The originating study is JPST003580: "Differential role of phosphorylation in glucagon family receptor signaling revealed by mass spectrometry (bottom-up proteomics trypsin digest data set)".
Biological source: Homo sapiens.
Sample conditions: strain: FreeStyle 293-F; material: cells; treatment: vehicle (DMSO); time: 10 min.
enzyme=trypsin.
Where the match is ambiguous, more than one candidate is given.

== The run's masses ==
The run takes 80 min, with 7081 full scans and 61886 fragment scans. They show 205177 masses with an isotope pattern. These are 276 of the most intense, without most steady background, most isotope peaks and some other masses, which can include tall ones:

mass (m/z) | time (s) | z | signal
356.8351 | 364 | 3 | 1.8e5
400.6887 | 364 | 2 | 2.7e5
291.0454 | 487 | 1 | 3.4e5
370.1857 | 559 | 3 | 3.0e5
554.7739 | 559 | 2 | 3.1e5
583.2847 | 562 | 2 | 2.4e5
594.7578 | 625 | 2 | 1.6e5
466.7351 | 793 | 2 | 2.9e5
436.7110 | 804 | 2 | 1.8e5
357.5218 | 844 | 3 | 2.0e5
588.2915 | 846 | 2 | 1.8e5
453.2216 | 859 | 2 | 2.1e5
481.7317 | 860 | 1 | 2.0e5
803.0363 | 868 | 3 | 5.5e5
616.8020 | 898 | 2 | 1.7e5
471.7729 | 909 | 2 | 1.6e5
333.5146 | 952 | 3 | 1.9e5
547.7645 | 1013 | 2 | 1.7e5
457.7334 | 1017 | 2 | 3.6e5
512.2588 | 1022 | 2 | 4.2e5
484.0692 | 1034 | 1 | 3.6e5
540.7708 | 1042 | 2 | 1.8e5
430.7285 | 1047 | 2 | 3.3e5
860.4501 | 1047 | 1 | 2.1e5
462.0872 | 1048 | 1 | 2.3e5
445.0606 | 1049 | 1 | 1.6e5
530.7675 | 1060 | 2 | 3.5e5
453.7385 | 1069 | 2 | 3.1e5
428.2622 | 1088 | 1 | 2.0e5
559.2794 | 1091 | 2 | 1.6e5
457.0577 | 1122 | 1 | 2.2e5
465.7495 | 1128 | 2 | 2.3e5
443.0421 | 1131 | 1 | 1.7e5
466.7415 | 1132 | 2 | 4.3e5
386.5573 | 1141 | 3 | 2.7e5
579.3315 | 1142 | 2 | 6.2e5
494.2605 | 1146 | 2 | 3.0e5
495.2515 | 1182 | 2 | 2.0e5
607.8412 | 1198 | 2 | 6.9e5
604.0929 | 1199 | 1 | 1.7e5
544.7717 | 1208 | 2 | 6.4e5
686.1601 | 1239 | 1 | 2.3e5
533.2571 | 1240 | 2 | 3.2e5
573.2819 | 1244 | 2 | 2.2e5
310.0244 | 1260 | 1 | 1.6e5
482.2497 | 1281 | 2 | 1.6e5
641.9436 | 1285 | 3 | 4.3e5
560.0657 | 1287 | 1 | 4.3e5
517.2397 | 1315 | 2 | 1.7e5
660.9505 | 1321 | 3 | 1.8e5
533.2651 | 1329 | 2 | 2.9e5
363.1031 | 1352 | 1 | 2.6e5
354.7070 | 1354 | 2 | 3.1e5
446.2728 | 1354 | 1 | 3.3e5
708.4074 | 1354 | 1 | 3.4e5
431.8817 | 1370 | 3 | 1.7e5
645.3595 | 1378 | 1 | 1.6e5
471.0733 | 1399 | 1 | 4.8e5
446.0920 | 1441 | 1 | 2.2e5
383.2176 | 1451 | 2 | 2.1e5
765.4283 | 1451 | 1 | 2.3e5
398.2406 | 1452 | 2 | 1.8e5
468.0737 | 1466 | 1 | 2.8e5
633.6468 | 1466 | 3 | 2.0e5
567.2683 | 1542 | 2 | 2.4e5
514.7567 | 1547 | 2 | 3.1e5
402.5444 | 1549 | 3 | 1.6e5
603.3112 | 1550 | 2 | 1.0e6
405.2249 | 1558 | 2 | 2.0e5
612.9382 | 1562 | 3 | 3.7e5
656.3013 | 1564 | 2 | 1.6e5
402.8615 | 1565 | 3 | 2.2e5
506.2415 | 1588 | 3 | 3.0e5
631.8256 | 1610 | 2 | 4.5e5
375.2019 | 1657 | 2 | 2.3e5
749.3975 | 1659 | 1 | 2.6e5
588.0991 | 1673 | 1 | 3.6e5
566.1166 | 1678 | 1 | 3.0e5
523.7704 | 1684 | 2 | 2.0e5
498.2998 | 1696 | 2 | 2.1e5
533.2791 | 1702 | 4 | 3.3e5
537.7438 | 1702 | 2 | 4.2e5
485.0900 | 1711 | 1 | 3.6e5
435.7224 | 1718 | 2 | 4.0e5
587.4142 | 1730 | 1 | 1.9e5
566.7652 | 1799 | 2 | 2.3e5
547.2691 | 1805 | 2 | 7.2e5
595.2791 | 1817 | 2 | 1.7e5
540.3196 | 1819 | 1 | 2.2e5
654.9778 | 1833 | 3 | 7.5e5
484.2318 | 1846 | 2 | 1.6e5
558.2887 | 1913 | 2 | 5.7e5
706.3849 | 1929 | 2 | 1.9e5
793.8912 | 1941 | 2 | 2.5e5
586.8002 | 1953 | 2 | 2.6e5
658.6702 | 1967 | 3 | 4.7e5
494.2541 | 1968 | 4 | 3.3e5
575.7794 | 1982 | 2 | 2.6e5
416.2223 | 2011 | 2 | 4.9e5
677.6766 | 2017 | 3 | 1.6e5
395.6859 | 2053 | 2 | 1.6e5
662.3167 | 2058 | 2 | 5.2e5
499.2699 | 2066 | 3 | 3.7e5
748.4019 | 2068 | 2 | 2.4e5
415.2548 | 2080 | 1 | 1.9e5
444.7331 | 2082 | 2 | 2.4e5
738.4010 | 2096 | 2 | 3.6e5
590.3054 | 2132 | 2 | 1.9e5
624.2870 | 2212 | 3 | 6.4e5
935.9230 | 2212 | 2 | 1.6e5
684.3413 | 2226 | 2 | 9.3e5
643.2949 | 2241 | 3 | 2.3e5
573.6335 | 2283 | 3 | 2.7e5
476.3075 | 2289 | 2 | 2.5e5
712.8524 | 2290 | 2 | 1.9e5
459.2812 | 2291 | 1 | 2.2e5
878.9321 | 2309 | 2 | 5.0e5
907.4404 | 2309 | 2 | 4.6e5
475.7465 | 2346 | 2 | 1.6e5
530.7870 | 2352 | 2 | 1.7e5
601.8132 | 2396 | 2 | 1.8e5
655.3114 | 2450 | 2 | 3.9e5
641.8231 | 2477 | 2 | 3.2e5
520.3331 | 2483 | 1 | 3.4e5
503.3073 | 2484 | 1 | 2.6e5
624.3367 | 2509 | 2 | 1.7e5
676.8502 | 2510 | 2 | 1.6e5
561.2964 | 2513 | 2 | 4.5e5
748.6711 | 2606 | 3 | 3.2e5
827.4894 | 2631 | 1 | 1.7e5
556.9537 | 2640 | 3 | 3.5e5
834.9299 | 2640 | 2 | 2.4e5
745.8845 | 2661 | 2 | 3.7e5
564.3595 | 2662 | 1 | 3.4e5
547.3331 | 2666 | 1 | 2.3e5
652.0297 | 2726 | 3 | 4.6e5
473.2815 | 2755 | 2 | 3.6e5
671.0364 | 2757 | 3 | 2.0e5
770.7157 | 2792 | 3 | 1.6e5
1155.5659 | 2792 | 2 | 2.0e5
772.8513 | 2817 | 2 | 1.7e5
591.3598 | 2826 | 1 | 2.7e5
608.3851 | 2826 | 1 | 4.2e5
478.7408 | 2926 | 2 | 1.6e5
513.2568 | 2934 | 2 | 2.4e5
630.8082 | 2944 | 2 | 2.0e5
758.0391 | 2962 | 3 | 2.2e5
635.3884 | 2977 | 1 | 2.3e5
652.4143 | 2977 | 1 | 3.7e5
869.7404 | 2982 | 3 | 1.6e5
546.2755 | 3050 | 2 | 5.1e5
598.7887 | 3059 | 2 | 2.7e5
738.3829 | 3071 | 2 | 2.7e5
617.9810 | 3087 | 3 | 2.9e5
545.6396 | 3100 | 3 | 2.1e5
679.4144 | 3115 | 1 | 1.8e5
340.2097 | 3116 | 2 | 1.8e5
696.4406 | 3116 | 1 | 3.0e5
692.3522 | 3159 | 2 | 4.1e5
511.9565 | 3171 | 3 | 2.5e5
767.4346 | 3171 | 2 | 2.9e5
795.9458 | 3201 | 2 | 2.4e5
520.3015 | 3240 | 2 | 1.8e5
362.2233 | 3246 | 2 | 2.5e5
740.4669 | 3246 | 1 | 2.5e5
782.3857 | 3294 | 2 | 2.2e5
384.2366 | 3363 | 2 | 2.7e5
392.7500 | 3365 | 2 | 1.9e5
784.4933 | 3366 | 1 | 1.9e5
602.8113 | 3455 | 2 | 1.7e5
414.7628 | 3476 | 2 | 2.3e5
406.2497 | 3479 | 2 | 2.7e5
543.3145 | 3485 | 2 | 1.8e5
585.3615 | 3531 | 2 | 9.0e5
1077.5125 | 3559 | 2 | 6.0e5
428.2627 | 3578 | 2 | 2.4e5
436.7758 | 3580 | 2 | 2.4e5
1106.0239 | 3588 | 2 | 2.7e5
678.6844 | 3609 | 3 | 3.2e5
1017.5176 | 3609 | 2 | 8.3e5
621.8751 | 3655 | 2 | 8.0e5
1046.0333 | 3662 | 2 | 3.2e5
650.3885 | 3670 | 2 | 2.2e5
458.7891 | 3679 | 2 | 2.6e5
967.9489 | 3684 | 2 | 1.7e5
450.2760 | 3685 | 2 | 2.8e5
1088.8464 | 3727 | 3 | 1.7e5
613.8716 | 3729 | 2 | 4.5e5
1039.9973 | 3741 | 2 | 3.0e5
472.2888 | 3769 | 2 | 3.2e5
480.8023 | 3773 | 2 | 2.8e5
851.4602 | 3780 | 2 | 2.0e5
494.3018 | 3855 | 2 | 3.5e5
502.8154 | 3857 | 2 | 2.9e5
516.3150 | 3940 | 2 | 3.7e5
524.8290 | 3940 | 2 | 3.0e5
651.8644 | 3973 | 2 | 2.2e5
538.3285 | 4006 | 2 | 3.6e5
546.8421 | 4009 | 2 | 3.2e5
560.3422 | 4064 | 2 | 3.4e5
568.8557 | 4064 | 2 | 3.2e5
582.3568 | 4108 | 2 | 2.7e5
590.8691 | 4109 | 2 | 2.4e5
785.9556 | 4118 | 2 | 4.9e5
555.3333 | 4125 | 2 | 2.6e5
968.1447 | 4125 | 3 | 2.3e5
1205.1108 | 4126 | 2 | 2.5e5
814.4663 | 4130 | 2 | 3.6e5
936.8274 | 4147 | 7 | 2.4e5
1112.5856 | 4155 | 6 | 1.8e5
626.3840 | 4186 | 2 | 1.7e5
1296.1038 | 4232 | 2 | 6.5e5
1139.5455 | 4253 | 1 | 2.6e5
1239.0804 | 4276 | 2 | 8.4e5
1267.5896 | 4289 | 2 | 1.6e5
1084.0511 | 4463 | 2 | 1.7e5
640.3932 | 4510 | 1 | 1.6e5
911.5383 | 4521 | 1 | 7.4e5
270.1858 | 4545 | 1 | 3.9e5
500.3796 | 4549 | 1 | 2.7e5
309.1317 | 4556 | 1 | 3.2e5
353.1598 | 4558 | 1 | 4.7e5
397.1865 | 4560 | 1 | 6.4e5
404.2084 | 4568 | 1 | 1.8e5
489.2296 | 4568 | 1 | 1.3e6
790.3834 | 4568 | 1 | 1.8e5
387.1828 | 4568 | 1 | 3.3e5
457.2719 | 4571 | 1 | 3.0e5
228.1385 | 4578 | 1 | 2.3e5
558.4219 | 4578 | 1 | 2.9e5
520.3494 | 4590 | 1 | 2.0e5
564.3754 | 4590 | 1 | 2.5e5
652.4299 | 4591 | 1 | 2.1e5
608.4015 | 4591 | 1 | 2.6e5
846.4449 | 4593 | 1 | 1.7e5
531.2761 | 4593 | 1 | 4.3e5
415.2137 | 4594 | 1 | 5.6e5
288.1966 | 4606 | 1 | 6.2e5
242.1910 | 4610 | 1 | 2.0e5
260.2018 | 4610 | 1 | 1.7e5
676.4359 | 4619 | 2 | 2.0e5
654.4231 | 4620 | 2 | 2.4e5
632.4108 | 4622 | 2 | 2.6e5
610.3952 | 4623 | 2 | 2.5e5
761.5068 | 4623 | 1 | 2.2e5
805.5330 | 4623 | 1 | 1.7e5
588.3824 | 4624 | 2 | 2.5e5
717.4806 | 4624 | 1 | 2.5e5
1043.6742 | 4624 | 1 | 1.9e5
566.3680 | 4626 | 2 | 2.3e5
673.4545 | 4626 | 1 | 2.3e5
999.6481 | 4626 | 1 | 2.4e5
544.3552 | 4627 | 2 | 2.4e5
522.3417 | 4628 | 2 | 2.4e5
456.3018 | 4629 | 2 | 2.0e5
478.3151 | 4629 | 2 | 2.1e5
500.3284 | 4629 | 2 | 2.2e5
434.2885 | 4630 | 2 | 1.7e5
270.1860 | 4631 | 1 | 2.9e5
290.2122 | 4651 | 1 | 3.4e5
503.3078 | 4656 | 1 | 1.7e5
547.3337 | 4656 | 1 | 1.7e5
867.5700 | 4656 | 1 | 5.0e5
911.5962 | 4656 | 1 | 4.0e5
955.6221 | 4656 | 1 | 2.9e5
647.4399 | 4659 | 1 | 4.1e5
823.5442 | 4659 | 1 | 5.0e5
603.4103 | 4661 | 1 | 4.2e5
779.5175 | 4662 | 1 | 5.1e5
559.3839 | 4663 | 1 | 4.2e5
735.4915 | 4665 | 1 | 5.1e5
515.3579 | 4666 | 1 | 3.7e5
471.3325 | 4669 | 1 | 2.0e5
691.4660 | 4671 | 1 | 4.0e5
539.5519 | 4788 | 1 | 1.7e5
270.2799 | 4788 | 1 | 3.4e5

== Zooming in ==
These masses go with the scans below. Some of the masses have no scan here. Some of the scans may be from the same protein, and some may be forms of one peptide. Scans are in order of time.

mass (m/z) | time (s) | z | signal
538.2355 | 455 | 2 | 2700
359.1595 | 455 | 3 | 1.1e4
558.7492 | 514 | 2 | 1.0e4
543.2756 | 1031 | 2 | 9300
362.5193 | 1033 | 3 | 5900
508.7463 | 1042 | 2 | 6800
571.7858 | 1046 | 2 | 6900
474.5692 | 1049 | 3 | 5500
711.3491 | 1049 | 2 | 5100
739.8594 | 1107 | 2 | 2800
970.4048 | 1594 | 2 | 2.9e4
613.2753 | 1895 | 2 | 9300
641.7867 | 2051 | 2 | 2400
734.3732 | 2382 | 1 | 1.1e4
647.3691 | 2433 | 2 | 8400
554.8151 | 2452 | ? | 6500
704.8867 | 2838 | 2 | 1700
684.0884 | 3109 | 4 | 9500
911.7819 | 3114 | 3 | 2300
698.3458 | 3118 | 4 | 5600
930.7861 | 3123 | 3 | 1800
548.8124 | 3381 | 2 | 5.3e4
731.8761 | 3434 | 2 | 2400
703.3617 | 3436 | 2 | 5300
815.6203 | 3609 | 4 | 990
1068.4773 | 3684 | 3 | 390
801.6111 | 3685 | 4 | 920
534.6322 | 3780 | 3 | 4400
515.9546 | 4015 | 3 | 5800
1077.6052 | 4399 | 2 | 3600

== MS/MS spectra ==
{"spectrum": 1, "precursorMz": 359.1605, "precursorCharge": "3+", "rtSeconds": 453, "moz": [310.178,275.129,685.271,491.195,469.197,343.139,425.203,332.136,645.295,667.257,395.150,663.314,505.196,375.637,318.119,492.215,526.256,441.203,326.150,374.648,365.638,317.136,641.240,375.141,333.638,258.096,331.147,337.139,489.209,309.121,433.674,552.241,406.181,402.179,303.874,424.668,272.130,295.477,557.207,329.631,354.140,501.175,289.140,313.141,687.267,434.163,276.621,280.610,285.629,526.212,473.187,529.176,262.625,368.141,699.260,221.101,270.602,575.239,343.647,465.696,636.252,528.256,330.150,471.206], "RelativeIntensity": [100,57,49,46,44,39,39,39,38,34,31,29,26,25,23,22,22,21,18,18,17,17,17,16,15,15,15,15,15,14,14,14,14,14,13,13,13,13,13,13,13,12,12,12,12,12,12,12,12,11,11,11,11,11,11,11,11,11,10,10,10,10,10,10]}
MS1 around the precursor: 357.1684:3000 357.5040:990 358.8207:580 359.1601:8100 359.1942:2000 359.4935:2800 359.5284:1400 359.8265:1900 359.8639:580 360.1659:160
Interpretation: QM(+15.99)HHTDYK (0.95)
Matched peaks:
y2: 310.178
b5-H2O^2+: 317.136
int. HTD: 354.140
b6-H2O^2+: 374.648
b6-NH3^2+: 375.141
b3-H2O: 395.150
y3: 425.203
y7-NH3^2+: 465.696
y4: 526.256
y5-H2O: 645.295
y5: 663.314

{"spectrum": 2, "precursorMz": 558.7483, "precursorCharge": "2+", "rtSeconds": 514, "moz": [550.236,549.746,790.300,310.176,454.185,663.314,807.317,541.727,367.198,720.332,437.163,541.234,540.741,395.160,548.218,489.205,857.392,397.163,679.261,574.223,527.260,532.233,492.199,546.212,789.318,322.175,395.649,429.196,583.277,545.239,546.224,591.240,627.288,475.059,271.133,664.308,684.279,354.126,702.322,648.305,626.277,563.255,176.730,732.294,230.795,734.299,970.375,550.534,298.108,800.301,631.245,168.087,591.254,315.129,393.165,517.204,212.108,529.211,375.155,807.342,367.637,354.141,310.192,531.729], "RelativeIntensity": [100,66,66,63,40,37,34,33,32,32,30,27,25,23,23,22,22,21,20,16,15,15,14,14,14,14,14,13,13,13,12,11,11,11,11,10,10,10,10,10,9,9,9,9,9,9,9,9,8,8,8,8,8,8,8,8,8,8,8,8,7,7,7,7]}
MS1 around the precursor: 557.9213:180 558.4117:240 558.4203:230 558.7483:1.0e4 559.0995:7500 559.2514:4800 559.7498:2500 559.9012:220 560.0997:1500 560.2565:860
Interpretation: QMHH(+57.02)TDYK (0.35); or QMH(+57.02)HTDYK (0.25); or QMHHTD(+57.02)YK (0.05)
Matched peaks under the best match:
y2: 310.176
b6-H2O^2+: 395.160
b6-NH3^2+: 395.649
b3: 397.163
y6^2+: 429.196
int. HH(+57.02)TD: 548.218
prec-H2O^2+: 549.746
prec-NH3^2+: 550.236
b4-NH3: 574.223
b4: 591.240
y5-H2O: 702.322
y5: 720.332
b6-H2O: 789.318
b6-NH3: 790.300
b6: 807.317
y6: 857.392
b7: 970.375

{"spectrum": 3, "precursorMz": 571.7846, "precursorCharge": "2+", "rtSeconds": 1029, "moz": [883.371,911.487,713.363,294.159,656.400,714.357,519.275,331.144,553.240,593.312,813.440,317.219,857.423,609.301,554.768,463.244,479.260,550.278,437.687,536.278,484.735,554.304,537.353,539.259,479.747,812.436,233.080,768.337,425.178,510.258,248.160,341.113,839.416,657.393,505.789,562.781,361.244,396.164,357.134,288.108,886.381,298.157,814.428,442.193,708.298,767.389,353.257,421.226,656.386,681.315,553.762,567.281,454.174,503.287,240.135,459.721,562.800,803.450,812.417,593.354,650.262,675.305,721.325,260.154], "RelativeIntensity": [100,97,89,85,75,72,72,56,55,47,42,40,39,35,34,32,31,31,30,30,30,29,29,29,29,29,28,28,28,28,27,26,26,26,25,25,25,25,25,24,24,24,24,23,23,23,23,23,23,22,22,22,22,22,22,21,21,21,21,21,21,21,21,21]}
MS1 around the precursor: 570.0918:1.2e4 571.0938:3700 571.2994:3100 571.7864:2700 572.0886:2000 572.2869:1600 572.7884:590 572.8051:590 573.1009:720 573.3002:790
Interpretation: AC(+57.02)VVH(+57.02)GSDLK (0.75)
Matched peaks:
b3: 331.144
b8^2+: 442.193
y5: 519.275
prec-H2O^2+: 562.781
b6: 681.315
y6: 713.363
b7: 768.337
y7: 812.417
b8: 883.371
y8: 911.487

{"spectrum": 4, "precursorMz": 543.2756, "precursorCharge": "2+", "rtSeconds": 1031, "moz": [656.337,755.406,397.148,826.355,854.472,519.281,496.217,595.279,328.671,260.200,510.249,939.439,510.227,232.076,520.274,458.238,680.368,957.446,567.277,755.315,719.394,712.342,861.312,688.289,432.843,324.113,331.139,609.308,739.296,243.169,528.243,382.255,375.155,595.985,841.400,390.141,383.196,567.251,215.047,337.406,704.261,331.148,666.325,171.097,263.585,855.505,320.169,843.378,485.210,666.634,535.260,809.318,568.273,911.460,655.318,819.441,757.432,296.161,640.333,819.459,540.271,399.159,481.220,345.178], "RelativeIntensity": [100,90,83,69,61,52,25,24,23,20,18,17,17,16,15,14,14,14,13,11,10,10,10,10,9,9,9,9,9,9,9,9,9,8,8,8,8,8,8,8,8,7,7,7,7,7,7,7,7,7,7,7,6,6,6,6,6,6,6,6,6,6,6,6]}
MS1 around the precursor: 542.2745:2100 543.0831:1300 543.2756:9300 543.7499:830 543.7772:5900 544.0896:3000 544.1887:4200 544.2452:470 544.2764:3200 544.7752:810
Interpretation: AC(+57.02)VVHGSDLK (0.99)
Matched peaks:
b2: 232.076
y2-NH3: 243.169
y2: 260.200
y6^2+: 328.671
b3: 331.139
int. HGSD: 397.148
y5: 519.281
b5: 567.277
y6: 656.337
y7: 755.406
b8: 826.355
y8: 854.472
b9: 939.439

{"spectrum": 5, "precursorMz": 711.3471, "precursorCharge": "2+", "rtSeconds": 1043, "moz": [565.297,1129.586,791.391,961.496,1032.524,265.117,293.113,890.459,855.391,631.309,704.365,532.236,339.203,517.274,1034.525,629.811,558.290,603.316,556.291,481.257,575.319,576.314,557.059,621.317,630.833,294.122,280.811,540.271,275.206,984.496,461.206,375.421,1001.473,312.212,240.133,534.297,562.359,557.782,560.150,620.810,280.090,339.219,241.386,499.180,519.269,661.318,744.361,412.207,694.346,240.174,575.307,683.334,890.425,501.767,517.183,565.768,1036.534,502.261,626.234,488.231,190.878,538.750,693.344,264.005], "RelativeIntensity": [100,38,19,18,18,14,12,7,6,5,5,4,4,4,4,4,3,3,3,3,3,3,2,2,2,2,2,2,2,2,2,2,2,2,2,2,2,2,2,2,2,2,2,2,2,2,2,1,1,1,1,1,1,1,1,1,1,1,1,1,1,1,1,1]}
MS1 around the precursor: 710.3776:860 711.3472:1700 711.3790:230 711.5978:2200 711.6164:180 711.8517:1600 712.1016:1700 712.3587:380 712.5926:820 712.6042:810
Interpretation: YEPAAVSEQGDKK (0.99)
Matched peaks:
int. PAA: 240.133
a2: 265.117
y2: 275.206
b2: 293.113
int. PAAV: 339.203
b4: 461.206
y9^2+: 481.257
b5: 532.236
y11-H2O^2+: 556.291
y5-NH3: 558.290
y11^2+: 565.297
y5: 575.319
a6: 603.316
y12-H2O^2+: 620.810
y12-H2O^2+ M+1: 621.317
y12^2+: 629.811
b6: 631.309
y6: 704.365
y7: 791.391
y8: 890.459
y9: 961.496
y10: 1032.524
y11: 1129.586

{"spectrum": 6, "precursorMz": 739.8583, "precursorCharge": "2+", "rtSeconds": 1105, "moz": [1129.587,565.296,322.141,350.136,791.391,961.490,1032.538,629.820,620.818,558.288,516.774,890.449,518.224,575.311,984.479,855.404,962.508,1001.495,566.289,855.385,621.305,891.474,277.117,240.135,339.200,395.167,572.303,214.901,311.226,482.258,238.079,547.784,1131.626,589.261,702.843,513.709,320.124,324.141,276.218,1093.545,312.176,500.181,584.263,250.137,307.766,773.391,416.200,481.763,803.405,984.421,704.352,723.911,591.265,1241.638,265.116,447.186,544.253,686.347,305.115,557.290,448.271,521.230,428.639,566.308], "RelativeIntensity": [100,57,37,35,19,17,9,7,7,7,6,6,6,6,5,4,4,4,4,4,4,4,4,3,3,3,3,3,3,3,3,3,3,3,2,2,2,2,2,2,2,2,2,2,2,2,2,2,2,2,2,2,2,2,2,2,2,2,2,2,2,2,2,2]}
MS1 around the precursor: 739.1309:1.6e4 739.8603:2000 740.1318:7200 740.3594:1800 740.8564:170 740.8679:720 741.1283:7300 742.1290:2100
Relative to scan 5, this peptide measures about 57.02 Da heavier. Shared peaks include scan 5's y6, y7, y8, y9, y10, y11, y11^2+ and y12^2+. Moved by the same mass: scan 5's b2 to 350.136, b4 to 518.224, b5 to 589.261.
Interpretation: (+57.02)-YEPAAVSEQGDKK (0.90)
Matched peaks:
int. PAA: 240.135
a2: 322.141
int. PAAV: 339.200
b2: 350.136
b3: 447.186
y10^2+: 516.774
b4: 518.224
y5-NH3: 558.288
y11^2+: 565.296
y5: 575.311
b5: 589.261
y12-H2O^2+: 620.818
y12-NH3^2+: 621.305
y12^2+: 629.820
y6-H2O: 686.347
y6: 704.352
y7-H2O: 773.391
y7: 791.391
y8: 890.449
y9: 961.490
y10: 1032.538
y11: 1129.587

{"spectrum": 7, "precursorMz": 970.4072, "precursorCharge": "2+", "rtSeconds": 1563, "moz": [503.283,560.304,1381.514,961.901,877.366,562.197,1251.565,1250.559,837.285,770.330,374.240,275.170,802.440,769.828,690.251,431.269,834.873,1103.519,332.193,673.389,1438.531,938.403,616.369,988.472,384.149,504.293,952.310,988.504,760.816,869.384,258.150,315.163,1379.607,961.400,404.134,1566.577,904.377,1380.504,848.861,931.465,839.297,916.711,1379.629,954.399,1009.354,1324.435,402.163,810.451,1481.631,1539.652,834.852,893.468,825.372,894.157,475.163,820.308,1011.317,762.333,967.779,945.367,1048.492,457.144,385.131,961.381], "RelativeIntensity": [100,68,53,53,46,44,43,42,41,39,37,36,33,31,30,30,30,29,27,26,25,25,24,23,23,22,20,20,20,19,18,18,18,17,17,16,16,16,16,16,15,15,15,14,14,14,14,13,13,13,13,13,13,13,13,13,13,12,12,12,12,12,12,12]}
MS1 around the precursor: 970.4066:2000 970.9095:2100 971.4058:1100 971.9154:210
Interpretation: DASQC(+57.02)QM(+15.99)DGEEIE(+57.02)VQK (0.35); or DASQC(+57.02)QM(+15.99)DGEE(+57.02)IEVQK (0.30)
Matched peaks under the best match:
y2-NH3: 258.150
y2: 275.170
y3: 374.240
b4-H2O: 384.149
b4-NH3: 385.131
b4: 402.163
y4: 560.304
b5: 562.197
y5: 673.389
b6: 690.251
y12-H2O^2+: 760.816
y12^2+: 769.828
y12^2+ M+1: 770.330
y6: 802.440
b7: 837.285
y14^2+: 877.366
y15-NH3^2+: 904.377
y7: 931.465
prec-CH4SO^2+: 938.403
b8: 952.310
prec-H2O^2+: 961.400
prec-NH3^2+: 961.901
y8: 988.504
y9: 1103.519
y10: 1250.559
y10 M+1: 1251.565
b12: 1380.504
b13: 1566.577

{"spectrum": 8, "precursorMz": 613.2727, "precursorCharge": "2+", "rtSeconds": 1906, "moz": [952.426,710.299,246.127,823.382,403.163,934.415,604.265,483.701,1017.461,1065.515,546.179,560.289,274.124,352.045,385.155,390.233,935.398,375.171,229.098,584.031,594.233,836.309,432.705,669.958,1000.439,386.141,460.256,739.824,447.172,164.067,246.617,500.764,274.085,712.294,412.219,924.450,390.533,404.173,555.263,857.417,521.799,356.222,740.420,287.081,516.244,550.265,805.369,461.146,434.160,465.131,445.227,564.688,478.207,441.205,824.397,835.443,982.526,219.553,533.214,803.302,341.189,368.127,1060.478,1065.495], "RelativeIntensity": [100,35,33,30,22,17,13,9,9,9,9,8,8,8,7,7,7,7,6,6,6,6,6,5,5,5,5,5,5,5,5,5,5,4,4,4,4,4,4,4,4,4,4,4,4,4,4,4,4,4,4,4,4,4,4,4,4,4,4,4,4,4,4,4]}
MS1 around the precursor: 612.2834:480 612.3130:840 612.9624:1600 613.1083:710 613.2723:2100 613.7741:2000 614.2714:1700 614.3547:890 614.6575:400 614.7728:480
Interpretation: C(+57.02)IELC(+57.02)C(+57.02)GSVK (0.99)
Matched peaks:
a2: 246.127
b2: 274.124
a3: 375.171
b3-H2O: 385.155
y4: 390.233
b3: 403.163
b4: 516.244
y5: 550.265
prec-H2O^2+: 604.265
y6: 710.299
y7-H2O: 805.369
y7: 823.382
b6: 836.309
y8-H2O: 934.415
y8-NH3: 935.398
y8: 952.426
y9: 1065.515

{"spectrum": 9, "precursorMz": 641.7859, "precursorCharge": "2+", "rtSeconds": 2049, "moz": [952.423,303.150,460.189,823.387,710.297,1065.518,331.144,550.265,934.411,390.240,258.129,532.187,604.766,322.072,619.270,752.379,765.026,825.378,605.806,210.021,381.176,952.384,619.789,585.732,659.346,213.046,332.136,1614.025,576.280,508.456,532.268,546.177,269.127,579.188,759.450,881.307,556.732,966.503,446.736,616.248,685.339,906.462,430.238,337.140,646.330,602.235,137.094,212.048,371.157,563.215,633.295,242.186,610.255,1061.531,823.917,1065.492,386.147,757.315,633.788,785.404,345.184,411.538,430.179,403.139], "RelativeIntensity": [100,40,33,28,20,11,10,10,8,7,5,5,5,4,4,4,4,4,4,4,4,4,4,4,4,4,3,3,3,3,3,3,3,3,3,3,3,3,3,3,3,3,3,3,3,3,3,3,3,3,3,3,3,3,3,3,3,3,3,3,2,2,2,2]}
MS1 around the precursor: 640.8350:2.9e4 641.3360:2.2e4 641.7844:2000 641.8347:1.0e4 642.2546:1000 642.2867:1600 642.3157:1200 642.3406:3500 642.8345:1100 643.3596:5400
Compared with scan 8, the neutral mass is about 57.03 Da heavier. Recurring here: that scan's y4, y5, y6, y7, y8 and y9. Shifted by that mass: that scan's b2 to 331.144, b3 to 460.189.
Interpretation: (+57.02)-C(+57.02)IELC(+57.02)C(+57.02)GSVK (0.90)
Matched peaks:
a2: 303.150
b2: 331.144
y4: 390.240
b3: 460.189
y5: 550.265
y6: 710.297
y7: 823.387
y8-H2O: 934.411
y8: 952.423
y9: 1065.518

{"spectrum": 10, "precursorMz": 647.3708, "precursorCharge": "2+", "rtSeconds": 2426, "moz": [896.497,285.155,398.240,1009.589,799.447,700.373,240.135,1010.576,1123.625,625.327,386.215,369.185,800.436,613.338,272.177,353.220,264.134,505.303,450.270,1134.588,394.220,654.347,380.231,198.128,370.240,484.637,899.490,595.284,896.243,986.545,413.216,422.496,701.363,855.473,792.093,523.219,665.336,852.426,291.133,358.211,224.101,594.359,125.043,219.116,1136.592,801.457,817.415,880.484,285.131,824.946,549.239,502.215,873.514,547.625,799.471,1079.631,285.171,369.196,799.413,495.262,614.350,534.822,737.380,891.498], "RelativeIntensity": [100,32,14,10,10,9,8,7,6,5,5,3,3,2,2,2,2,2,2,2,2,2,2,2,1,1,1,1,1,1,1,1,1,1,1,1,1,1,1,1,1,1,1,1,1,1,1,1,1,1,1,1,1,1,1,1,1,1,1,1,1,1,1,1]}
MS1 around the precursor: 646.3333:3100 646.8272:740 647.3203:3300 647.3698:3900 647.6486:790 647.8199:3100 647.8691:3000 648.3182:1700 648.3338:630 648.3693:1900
Interpretation: (+57.02)-LNIPVSQVNPR (0.85)
Matched peaks:
y2: 272.177
b2: 285.155
y3-NH3: 369.185
a3: 370.240
b3-H2O: 380.231
y3: 386.215
b3: 398.240
y9^2+: 505.303
b5: 594.359
y5: 613.338
int. PVSQVN: 625.327
y6: 700.373
y7: 799.447
b8-NH3: 891.498
y8: 896.497
y9: 1009.589
y10: 1123.625

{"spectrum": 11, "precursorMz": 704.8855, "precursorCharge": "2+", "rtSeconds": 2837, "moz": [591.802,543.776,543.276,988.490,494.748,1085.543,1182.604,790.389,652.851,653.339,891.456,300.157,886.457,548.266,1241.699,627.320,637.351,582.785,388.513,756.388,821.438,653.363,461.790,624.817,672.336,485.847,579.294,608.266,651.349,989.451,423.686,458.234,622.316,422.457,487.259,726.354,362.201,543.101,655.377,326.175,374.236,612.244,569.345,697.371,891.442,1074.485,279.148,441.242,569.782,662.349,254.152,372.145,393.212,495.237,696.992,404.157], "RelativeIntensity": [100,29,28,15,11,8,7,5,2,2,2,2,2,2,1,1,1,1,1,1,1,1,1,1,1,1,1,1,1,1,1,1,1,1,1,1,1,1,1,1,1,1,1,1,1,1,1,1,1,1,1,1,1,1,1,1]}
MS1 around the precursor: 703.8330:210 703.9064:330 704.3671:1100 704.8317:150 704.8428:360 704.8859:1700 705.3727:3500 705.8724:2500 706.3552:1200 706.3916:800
Interpretation: LLPPPTELVC(+57.02)NR (0.99)
Matched peaks:
int. PPPT: 393.212
y8^2+: 494.748
y9^2+: 543.276
y9^2+ M+1: 543.776
y4: 548.266
y10^2+: 591.802
y6: 790.389
y7: 891.442
y8: 988.490
y9: 1085.543
y10: 1182.604

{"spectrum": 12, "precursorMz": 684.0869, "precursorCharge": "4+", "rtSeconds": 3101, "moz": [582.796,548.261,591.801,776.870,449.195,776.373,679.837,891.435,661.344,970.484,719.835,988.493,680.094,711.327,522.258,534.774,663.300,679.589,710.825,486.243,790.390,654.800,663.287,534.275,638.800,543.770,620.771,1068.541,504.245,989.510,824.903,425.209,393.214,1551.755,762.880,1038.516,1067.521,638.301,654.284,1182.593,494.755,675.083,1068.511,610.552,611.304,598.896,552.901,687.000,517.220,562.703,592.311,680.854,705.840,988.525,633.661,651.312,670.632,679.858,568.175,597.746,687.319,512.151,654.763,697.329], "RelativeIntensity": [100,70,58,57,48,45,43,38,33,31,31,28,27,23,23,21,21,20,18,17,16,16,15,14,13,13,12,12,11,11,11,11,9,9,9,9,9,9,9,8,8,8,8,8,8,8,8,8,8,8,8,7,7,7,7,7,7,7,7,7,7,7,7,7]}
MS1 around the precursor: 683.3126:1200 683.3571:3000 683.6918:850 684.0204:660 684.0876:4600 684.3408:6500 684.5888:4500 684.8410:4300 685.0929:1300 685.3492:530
Against scan 11, the neutral mass is about 1324.56 Da heavier. The peaks in common include scan 11's y4, y6, y7, y8, y8^2+, y10 and y10^2+.
Interpretation: LYGDQC(+57.02)HHNLSLLPPPTELVC(+57.02)NR (0.90)
Matched peaks:
int. PPPT: 393.214
b4: 449.195
y8-NH3^2+: 486.243
y8^2+: 494.755
int. PPPTE: 522.258
y9-H2O^2+: 534.275
y4: 548.261
y10-H2O^2+: 582.796
y10^2+: 591.801
b11-H2O^2+: 654.284
b11-NH3^2+: 654.763
y5: 661.344
b11^2+: 663.287
prec-H2O^4+: 679.589
prec-NH3^4+: 679.837
prec-NH3^4+ M+1: 680.094
b12-H2O^2+: 710.825
b12-NH3^2+: 711.327
b12^2+: 719.835
b13^2+: 776.373
b13^2+ M+1: 776.870
y6: 790.390
b14^2+: 824.903
y7: 891.435
y8-H2O: 970.484
y8: 988.493
y9-H2O: 1067.521
y9-NH3: 1068.511
y10: 1182.593
b13: 1551.755

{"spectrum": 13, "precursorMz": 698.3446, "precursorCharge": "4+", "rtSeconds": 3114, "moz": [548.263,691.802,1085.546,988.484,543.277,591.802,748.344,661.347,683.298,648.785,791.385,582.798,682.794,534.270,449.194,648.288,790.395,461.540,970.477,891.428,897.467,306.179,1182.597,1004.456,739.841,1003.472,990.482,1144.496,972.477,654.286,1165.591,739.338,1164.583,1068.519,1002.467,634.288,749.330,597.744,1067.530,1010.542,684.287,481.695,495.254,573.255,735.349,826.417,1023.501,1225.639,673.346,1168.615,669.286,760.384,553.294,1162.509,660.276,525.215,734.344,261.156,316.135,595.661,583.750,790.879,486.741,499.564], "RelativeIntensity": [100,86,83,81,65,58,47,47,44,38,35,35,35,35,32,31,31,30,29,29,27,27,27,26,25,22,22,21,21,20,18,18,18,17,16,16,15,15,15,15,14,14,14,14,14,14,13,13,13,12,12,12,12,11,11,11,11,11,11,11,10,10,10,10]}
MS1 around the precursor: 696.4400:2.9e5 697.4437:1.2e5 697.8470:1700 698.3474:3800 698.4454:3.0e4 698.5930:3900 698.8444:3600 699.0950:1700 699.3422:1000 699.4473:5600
Compared with scan 12, this peptide measures about 57.03 Da heavier. Shared peaks include that scan's y4, y5, y6, y8, y10 and y10^2+. Shifted by that mass, divided by the ion's charge: scan 12's b11^2+ to 691.802, b12^2+ to 748.344.
Interpretation: (+57.02)-LYGDQC(+57.02)HHNLSLLPPPTELVC(+57.02)NR (0.65)
Matched peaks:
a2: 306.179
y3: 449.194
b11^3+: 461.540
y9-H2O^2+: 534.270
y9^2+: 543.277
y4: 548.263
y10-H2O^2+: 582.798
y10^2+: 591.802
b5: 634.288
b10^2+: 648.288
b10^2+ M+1: 648.785
y5: 661.347
b11-H2O^2+: 682.794
b11-H2O^2+ M+1: 683.298
b11^2+: 691.802
b12-H2O^2+: 739.338
b12-H2O^2+ M+1: 739.841
b12^2+: 748.344
y6: 790.395
y8-H2O: 970.477
y8: 988.484
y9-H2O: 1067.530
y9-NH3: 1068.519
y9: 1085.546
y10-H2O: 1164.583
y10-H2O M+1: 1165.591
y10: 1182.597

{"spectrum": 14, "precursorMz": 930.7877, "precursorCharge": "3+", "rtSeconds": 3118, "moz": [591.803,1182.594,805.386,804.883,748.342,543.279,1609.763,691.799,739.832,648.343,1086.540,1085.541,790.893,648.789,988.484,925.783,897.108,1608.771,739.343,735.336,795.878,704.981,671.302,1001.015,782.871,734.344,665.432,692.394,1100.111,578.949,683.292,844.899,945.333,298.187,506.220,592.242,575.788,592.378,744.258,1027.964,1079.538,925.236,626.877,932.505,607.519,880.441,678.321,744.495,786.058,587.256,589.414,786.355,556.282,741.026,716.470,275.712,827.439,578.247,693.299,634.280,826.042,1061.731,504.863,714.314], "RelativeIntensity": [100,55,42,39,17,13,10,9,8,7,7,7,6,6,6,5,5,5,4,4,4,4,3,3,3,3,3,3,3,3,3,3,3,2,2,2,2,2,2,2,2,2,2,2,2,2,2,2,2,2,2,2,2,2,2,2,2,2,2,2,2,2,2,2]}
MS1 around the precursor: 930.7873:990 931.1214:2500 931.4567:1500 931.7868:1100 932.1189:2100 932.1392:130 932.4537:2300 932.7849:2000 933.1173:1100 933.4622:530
Interpretation: (+57.02)-LYGDQC(+57.02)HHNLSLLPPPTELVC(+57.02)NR (0.35)
Matched peaks:
b4: 506.220
y9^2+: 543.279
y10^2+: 591.803
b5: 634.280
y11^2+: 648.343
b11-NH3^2+: 683.292
b11^2+: 691.799
b12-H2O^2+: 739.343
b12-NH3^2+: 739.832
b12^2+: 748.342
b13-H2O^2+: 795.878
b13^2+: 804.883
b13^2+ M+1: 805.386
b14-NH3^2+: 844.899
y8: 988.484
y9: 1085.541
y9 M+1: 1086.540
y10: 1182.594
b13: 1608.771

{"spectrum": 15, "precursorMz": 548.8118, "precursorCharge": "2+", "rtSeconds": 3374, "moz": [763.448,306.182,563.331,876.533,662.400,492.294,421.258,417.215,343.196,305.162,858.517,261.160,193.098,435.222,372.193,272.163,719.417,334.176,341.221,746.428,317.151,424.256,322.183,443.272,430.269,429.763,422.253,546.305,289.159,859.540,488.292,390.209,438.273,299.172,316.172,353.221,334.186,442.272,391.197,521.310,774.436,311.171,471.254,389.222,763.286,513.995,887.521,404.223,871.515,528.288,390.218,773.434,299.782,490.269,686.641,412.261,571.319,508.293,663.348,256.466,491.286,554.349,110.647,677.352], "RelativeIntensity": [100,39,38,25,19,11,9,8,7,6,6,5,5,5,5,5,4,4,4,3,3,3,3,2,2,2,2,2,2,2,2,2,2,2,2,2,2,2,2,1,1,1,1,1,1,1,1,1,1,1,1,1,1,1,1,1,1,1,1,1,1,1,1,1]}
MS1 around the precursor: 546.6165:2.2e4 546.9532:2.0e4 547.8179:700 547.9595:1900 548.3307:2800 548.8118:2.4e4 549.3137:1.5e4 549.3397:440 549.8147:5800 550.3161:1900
Interpretation: GYLLFLTNR (0.80)
Matched peaks:
a2: 193.098
int. LF: 261.160
y2: 289.159
a3: 306.182
b3: 334.176
y3: 390.209
y7-H2O^2+: 429.763
y7-H2O^2+ M+1: 430.269
y6-NH3: 746.428
y6: 763.448
y7-H2O: 858.517
y7: 876.533

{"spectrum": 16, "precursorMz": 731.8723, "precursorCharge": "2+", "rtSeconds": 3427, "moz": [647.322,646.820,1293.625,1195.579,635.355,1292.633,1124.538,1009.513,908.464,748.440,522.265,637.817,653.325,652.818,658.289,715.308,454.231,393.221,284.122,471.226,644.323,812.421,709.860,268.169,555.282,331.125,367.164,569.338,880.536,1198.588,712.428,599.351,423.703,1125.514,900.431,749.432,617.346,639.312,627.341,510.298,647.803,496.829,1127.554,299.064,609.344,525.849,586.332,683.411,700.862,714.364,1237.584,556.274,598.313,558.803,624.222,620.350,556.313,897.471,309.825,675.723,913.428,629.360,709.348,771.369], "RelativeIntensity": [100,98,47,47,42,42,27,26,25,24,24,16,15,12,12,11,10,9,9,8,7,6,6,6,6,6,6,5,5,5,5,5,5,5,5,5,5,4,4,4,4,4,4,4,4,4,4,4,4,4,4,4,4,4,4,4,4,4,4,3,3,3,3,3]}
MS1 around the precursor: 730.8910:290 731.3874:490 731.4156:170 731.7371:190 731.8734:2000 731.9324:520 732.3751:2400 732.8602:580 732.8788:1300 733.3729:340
Interpretation: (+57.02)-LPADTC(+57.02)LLEFAR (0.85)
Matched peaks:
b2: 268.169
int. PAD: 284.122
y3: 393.221
b4: 454.231
y4: 522.265
b5: 555.282
y5-H2O: 617.346
y5: 635.355
y11-H2O^2+: 637.817
y11^2+: 646.820
y11^2+ M+1: 647.322
int. PADTC(+57.02)L: 658.289
b6: 715.308
y6: 748.440
y7: 908.464
y8: 1009.513
y9: 1124.538
y10: 1195.579
y11: 1292.633
y11 M+1: 1293.625

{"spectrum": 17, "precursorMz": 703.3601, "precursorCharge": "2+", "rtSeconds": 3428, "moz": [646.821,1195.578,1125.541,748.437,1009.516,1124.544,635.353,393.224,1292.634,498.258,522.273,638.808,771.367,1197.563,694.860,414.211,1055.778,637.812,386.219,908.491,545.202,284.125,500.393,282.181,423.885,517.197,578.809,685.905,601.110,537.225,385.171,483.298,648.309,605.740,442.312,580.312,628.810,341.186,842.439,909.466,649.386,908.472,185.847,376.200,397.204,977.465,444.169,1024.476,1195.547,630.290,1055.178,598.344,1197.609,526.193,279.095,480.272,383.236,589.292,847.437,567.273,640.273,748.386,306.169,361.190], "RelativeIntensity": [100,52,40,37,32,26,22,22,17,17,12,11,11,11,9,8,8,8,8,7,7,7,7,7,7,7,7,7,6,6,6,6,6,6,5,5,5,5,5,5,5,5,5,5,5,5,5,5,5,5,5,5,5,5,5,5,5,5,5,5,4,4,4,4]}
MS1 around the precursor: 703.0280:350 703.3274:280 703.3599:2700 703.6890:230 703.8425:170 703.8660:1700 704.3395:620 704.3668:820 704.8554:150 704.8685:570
Relative to scan 16, this peptide measures about 57.02 Da lighter. The peaks in common include scan 16's y5, y6, y7, y8, y9, y10, y11 and y11^2+. Moved by the same mass: scan 16's b4 to 397.204, b5 to 498.258.
Interpretation: LPADTC(+57.02)LLEFAR (0.99)
Matched peaks:
b3: 282.181
int. PAD: 284.125
y3-NH3: 376.200
int. PADT: 385.171
y3: 393.224
b4: 397.204
b5: 498.258
y4: 522.273
int. PADTC(+57.02): 545.202
y10-H2O^2+: 589.292
y5: 635.353
y11-H2O^2+: 637.812
b6-H2O: 640.273
y11^2+: 646.821
y6: 748.437
b7: 771.367
y7: 908.472
y8: 1009.516
y9: 1124.544
y10: 1195.578
y11: 1292.634

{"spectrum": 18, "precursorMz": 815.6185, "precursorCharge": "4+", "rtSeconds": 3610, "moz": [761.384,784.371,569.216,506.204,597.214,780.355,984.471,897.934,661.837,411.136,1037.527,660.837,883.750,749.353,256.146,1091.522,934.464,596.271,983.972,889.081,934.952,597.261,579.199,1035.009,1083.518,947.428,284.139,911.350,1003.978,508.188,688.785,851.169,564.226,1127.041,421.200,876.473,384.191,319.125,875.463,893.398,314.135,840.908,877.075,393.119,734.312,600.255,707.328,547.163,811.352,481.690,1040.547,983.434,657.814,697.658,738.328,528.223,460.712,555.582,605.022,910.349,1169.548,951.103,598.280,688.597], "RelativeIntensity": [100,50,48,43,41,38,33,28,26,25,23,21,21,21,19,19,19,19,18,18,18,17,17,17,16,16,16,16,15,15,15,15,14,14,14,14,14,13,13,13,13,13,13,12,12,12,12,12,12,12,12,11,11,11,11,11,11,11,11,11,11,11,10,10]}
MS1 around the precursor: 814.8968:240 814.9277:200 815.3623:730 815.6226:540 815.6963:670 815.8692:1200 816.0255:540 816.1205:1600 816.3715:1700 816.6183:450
Interpretation: YSC(+57.02)WPDTPANTTANISC(+57.02)PWYLPWH(+57.02)HK (0.20); or YSC(+57.02)WPDTPANTTANISC(+57.02)PWYLPWHH(+57.02)K (0.15)
Matched peaks under the best match:
int. PDT: 314.135
int. TPAN: 384.191
b3-H2O: 393.119
b3: 411.136
a4: 569.216
b4-H2O: 579.199
int. PDTPAN: 596.271
b4: 597.214
y9^2+: 660.837
y5: 761.384
y11^2+: 784.371
y12^2+: 840.908
y13^2+: 897.934
b7: 910.349
y15^2+: 983.972
y15^2+ M+1: 984.471
y7: 1037.527
y17^2+: 1091.522
y18^2+: 1127.041

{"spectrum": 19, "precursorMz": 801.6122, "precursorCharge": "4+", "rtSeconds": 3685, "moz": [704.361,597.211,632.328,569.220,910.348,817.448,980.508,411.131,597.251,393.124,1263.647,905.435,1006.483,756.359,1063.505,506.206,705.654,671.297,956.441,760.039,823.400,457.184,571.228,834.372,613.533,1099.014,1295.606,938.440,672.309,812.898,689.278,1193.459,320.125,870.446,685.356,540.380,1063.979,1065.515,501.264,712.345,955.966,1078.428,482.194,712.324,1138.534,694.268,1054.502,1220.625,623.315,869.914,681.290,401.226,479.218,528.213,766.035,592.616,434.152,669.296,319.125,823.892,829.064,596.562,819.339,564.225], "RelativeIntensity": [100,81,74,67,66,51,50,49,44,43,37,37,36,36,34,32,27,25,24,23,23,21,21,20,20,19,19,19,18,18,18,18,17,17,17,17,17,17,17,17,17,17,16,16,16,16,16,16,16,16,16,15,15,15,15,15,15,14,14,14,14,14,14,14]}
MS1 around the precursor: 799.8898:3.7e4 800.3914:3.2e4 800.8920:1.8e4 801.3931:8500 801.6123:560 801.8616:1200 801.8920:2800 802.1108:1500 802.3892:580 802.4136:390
Interpretation: YSC(+57.02)WPDTPANTTAN(+0.98)ISC(+57.02)PWYLPWHHK (0.50)
Matched peaks:
b3-H2O: 393.124
b3: 411.131
int. SC(+57.02)W: 434.152
a4: 569.220
b4: 597.211
y9^2+: 632.328
b5: 694.268
y5: 704.361
y10^2+: 712.345
y6: 817.448
y13^2+: 869.914
y14^2+: 905.435
b7: 910.348
y15^2+: 955.966
y7: 980.508
y16^2+: 1006.483
y17-H2O^2+: 1054.502
y17^2+: 1063.505
b9: 1078.428
y18^2+: 1099.014
y19-H2O^2+: 1138.534
y9: 1263.647
y22-NH3^2+: 1295.606

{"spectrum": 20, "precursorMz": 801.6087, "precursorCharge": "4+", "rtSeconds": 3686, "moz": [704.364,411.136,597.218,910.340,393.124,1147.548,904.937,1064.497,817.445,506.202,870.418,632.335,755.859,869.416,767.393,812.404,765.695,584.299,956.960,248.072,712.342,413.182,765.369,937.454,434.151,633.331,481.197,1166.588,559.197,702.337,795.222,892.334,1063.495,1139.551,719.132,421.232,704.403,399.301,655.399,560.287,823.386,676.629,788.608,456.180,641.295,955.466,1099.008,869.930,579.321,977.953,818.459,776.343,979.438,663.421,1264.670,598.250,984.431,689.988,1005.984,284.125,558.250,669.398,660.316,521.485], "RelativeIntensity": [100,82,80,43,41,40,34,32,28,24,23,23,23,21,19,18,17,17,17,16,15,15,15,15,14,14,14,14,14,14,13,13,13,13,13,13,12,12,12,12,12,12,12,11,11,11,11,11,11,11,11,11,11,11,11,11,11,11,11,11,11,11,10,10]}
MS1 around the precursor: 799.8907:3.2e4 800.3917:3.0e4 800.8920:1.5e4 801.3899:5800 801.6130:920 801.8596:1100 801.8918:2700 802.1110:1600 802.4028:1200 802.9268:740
Interpretation: YSC(+57.02)WPDTPAN(+0.98)TTANISC(+57.02)PWYLPWHHK (0.98)
Matched peaks:
int. SC(+57.02): 248.072
int. PAN(+0.98): 284.125
b3-H2O: 393.124
b3: 411.136
y3: 421.232
int. SC(+57.02)W: 434.151
int. C(+57.02)WPD: 559.197
int. PWYL: 560.287
b4: 597.218
y9^2+: 632.335
y5: 704.364
y10^2+: 712.342
y11^2+: 755.859
y19^3+: 765.369
y12^2+: 812.404
y6: 817.445
y13^2+: 869.416
b7-H2O: 892.334
y14^2+: 904.937
b7: 910.340
y15^2+: 955.466
y16^2+: 1005.984
y17^2+: 1063.495
y18^2+: 1099.008
y19^2+: 1147.548
y8: 1166.588

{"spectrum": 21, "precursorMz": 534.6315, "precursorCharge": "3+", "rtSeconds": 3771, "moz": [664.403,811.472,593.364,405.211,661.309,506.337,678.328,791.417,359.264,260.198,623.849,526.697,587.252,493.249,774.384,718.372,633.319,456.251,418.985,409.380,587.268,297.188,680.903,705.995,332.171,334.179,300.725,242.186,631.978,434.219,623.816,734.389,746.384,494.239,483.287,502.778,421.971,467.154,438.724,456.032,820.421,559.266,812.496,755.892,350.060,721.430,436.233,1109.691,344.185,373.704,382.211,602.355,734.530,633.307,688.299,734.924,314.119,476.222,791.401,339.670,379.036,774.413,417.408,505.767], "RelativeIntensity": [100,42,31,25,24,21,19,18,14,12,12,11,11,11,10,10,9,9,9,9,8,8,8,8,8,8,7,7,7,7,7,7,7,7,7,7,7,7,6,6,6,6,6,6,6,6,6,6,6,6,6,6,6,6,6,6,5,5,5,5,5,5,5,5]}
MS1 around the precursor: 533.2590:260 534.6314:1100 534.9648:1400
Interpretation: (+57.02)-NAIHANLFASFVLK (0.60)
Matched peaks:
y2-H2O: 242.186
y2: 260.198
y5^2+: 297.188
int. SFV: 334.179
b6^2+: 339.670
y3: 359.264
int. ASFV: 405.211
int. IHAN: 436.233
b4-NH3: 476.222
b4: 493.249
y4: 506.337
y5: 593.364
y11^2+: 623.849
b6-NH3: 661.309
y6: 664.403
b6: 678.328
b7-NH3: 774.384
b7: 791.417
y7: 811.472

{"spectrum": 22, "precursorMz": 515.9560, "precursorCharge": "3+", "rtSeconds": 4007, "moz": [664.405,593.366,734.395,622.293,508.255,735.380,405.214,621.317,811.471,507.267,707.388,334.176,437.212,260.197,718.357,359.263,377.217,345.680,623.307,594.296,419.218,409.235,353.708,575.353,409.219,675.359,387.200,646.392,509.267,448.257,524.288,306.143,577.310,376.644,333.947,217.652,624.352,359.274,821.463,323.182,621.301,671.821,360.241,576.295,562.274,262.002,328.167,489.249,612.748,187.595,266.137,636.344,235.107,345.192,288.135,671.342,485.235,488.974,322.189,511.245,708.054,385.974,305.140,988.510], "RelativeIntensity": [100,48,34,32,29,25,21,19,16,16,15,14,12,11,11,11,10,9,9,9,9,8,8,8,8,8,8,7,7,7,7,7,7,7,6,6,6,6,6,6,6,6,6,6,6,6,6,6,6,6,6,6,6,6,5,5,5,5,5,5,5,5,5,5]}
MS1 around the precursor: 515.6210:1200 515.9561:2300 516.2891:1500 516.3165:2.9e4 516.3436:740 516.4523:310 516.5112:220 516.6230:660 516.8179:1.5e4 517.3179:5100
Interpretation: N(+0.98)AIHANLFASFVLK (0.60); or NAIHAN(+0.98)LFASFVLK (0.30)
Matched peaks under the best match:
int. SF: 235.107
y2: 260.197
int. FAS-H2O: 288.135
int. FAS: 306.143
int. AIH: 322.189
int. SFV: 334.176
y3: 359.263
int. ASFV: 405.214
a4: 409.219
b4: 437.212
b5: 508.255
y5-H2O: 575.353
y5: 593.366
b11^2+: 594.296
b6: 622.293
y6-H2O: 646.392
y6: 664.405
y13-NH3^2+: 707.388
b7-NH3: 718.357
b7: 735.380
y7: 811.471

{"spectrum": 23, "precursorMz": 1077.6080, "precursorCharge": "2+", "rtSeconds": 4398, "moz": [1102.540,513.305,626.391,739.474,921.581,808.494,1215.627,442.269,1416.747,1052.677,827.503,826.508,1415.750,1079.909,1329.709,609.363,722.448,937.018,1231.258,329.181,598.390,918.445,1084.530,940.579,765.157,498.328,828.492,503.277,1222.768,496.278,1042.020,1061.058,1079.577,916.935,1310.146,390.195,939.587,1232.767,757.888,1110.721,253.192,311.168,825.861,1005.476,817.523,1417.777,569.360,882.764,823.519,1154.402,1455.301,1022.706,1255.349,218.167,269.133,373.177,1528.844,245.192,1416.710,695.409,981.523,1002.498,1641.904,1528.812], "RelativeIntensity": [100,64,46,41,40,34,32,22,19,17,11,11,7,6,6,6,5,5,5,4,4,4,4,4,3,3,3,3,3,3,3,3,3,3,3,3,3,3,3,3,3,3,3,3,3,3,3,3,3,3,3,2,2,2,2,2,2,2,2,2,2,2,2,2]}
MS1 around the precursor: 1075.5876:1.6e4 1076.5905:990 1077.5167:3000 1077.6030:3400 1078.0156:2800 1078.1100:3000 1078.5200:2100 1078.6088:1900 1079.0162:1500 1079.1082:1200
Interpretation: (+57.02)-LSALALLSLLPSDNSVIQDK (0.75)
Matched peaks:
b3-H2O: 311.168
b3: 329.181
y3-NH3: 373.177
y3: 390.195
b4: 442.269
y4: 503.277
b5: 513.305
a6: 598.390
b6: 626.391
b7: 739.474
b8-H2O: 808.494
b8: 826.508
y8: 918.445
b9-H2O: 921.581
b9: 939.587
y9: 1005.476
b10: 1052.677
y10-H2O: 1084.530
y10: 1102.540
y11: 1215.627
y13: 1415.750
y14: 1528.812
y15: 1641.904

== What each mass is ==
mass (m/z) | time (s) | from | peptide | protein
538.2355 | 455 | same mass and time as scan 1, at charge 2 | QM(+15.99)HHTDYK | GCGR
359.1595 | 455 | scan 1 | QM(+15.99)HHTDYK | GCGR
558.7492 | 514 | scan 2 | QMHH(+57.02)TDYK (only a guess) | GCGR, if the peptide is right
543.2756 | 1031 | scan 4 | AC(+57.02)VVHGSDLK | ATP1A1 (or a close relative)
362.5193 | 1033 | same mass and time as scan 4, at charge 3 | AC(+57.02)VVHGSDLK | ATP1A1 (or a close relative)
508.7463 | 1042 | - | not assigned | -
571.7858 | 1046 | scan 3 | AC(+57.02)VVH(+57.02)GSDLK (uncertain) | ATP1A1 (or a close relative), if the peptide is right
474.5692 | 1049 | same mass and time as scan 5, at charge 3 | YEPAAVSEQGDKK | ATP1A1
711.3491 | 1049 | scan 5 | YEPAAVSEQGDKK | ATP1A1
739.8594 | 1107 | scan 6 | (+57.02)-YEPAAVSEQGDKK | ATP1A1
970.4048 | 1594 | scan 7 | DASQC(+57.02)QM(+15.99)DGEEIE(+57.02)VQK (only a guess) | GCGR, if the peptide is right
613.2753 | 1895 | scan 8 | C(+57.02)IELC(+57.02)C(+57.02)GSVK | ATP1A1
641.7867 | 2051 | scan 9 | (+57.02)-C(+57.02)IELC(+57.02)C(+57.02)GSVK | ATP1A1
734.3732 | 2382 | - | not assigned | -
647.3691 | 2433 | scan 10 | (+57.02)-LNIPVSQVNPR | ATP1A1 (or a close relative)
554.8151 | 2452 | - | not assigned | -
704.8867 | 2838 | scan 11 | LLPPPTELVC(+57.02)NR | GCGR
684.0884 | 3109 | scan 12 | LYGDQC(+57.02)HHNLSLLPPPTELVC(+57.02)NR | GCGR
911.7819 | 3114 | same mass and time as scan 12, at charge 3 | LYGDQC(+57.02)HHNLSLLPPPTELVC(+57.02)NR | GCGR
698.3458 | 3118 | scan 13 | (+57.02)-LYGDQC(+57.02)HHNLSLLPPPTELVC(+57.02)NR (uncertain) | GCGR, if the peptide is right
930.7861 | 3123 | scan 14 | (+57.02)-LYGDQC(+57.02)HHNLSLLPPPTELVC(+57.02)NR (only a guess) | GCGR, if the peptide is right
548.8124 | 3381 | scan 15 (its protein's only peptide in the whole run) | GYLLFLTNR (uncertain) | SEC11B, if the peptide is right (rests on one peptide)
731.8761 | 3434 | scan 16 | (+57.02)-LPADTC(+57.02)LLEFAR | LPCAT1
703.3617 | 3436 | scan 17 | LPADTC(+57.02)LLEFAR | LPCAT1
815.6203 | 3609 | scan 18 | YSC(+57.02)WPDTPANTTANISC(+57.02)PWYLPWH(+57.02)HK (only a guess) | GCGR, if the peptide is right
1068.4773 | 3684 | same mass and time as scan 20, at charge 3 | YSC(+57.02)WPDTPAN(+0.98)TTANISC(+57.02)PWYLPWHHK | GCGR
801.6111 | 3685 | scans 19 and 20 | YSC(+57.02)WPDTPAN(+0.98)TTANISC(+57.02)PWYLPWHHK | GCGR
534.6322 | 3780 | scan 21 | (+57.02)-NAIHANLFASFVLK (uncertain) | GCGR, if the peptide is right
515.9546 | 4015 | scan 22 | N(+0.98)AIHANLFASFVLK (site uncertain) | GCGR
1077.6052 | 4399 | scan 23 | (+57.02)-LSALALLSLLPSDNSVIQDK (uncertain) | IPO11, if the peptide is right

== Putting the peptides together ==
- Scans 1, 11, 12, 20 and 22: 5 peptides of Glucagon receptor (GCGR, P47871). These scans cover residues 38-60, 65-90, 174-187 and 337-344 of its 477 residues. Scans 2, 7, 13, 14, 18, 19 and 21 may belong here too.
- Scans 4, 5, 6, 8, 9 and 10: 4 peptides of Sodium/potassium-transporting ATPase subunit alpha-1 (ATP1A1, P05023). These scans cover residues 10-22, 459-468, 648-658 and 662-671 of its 1023 residues. 2 of the peptides could also come from a close relative. Scan 3 may belong here too.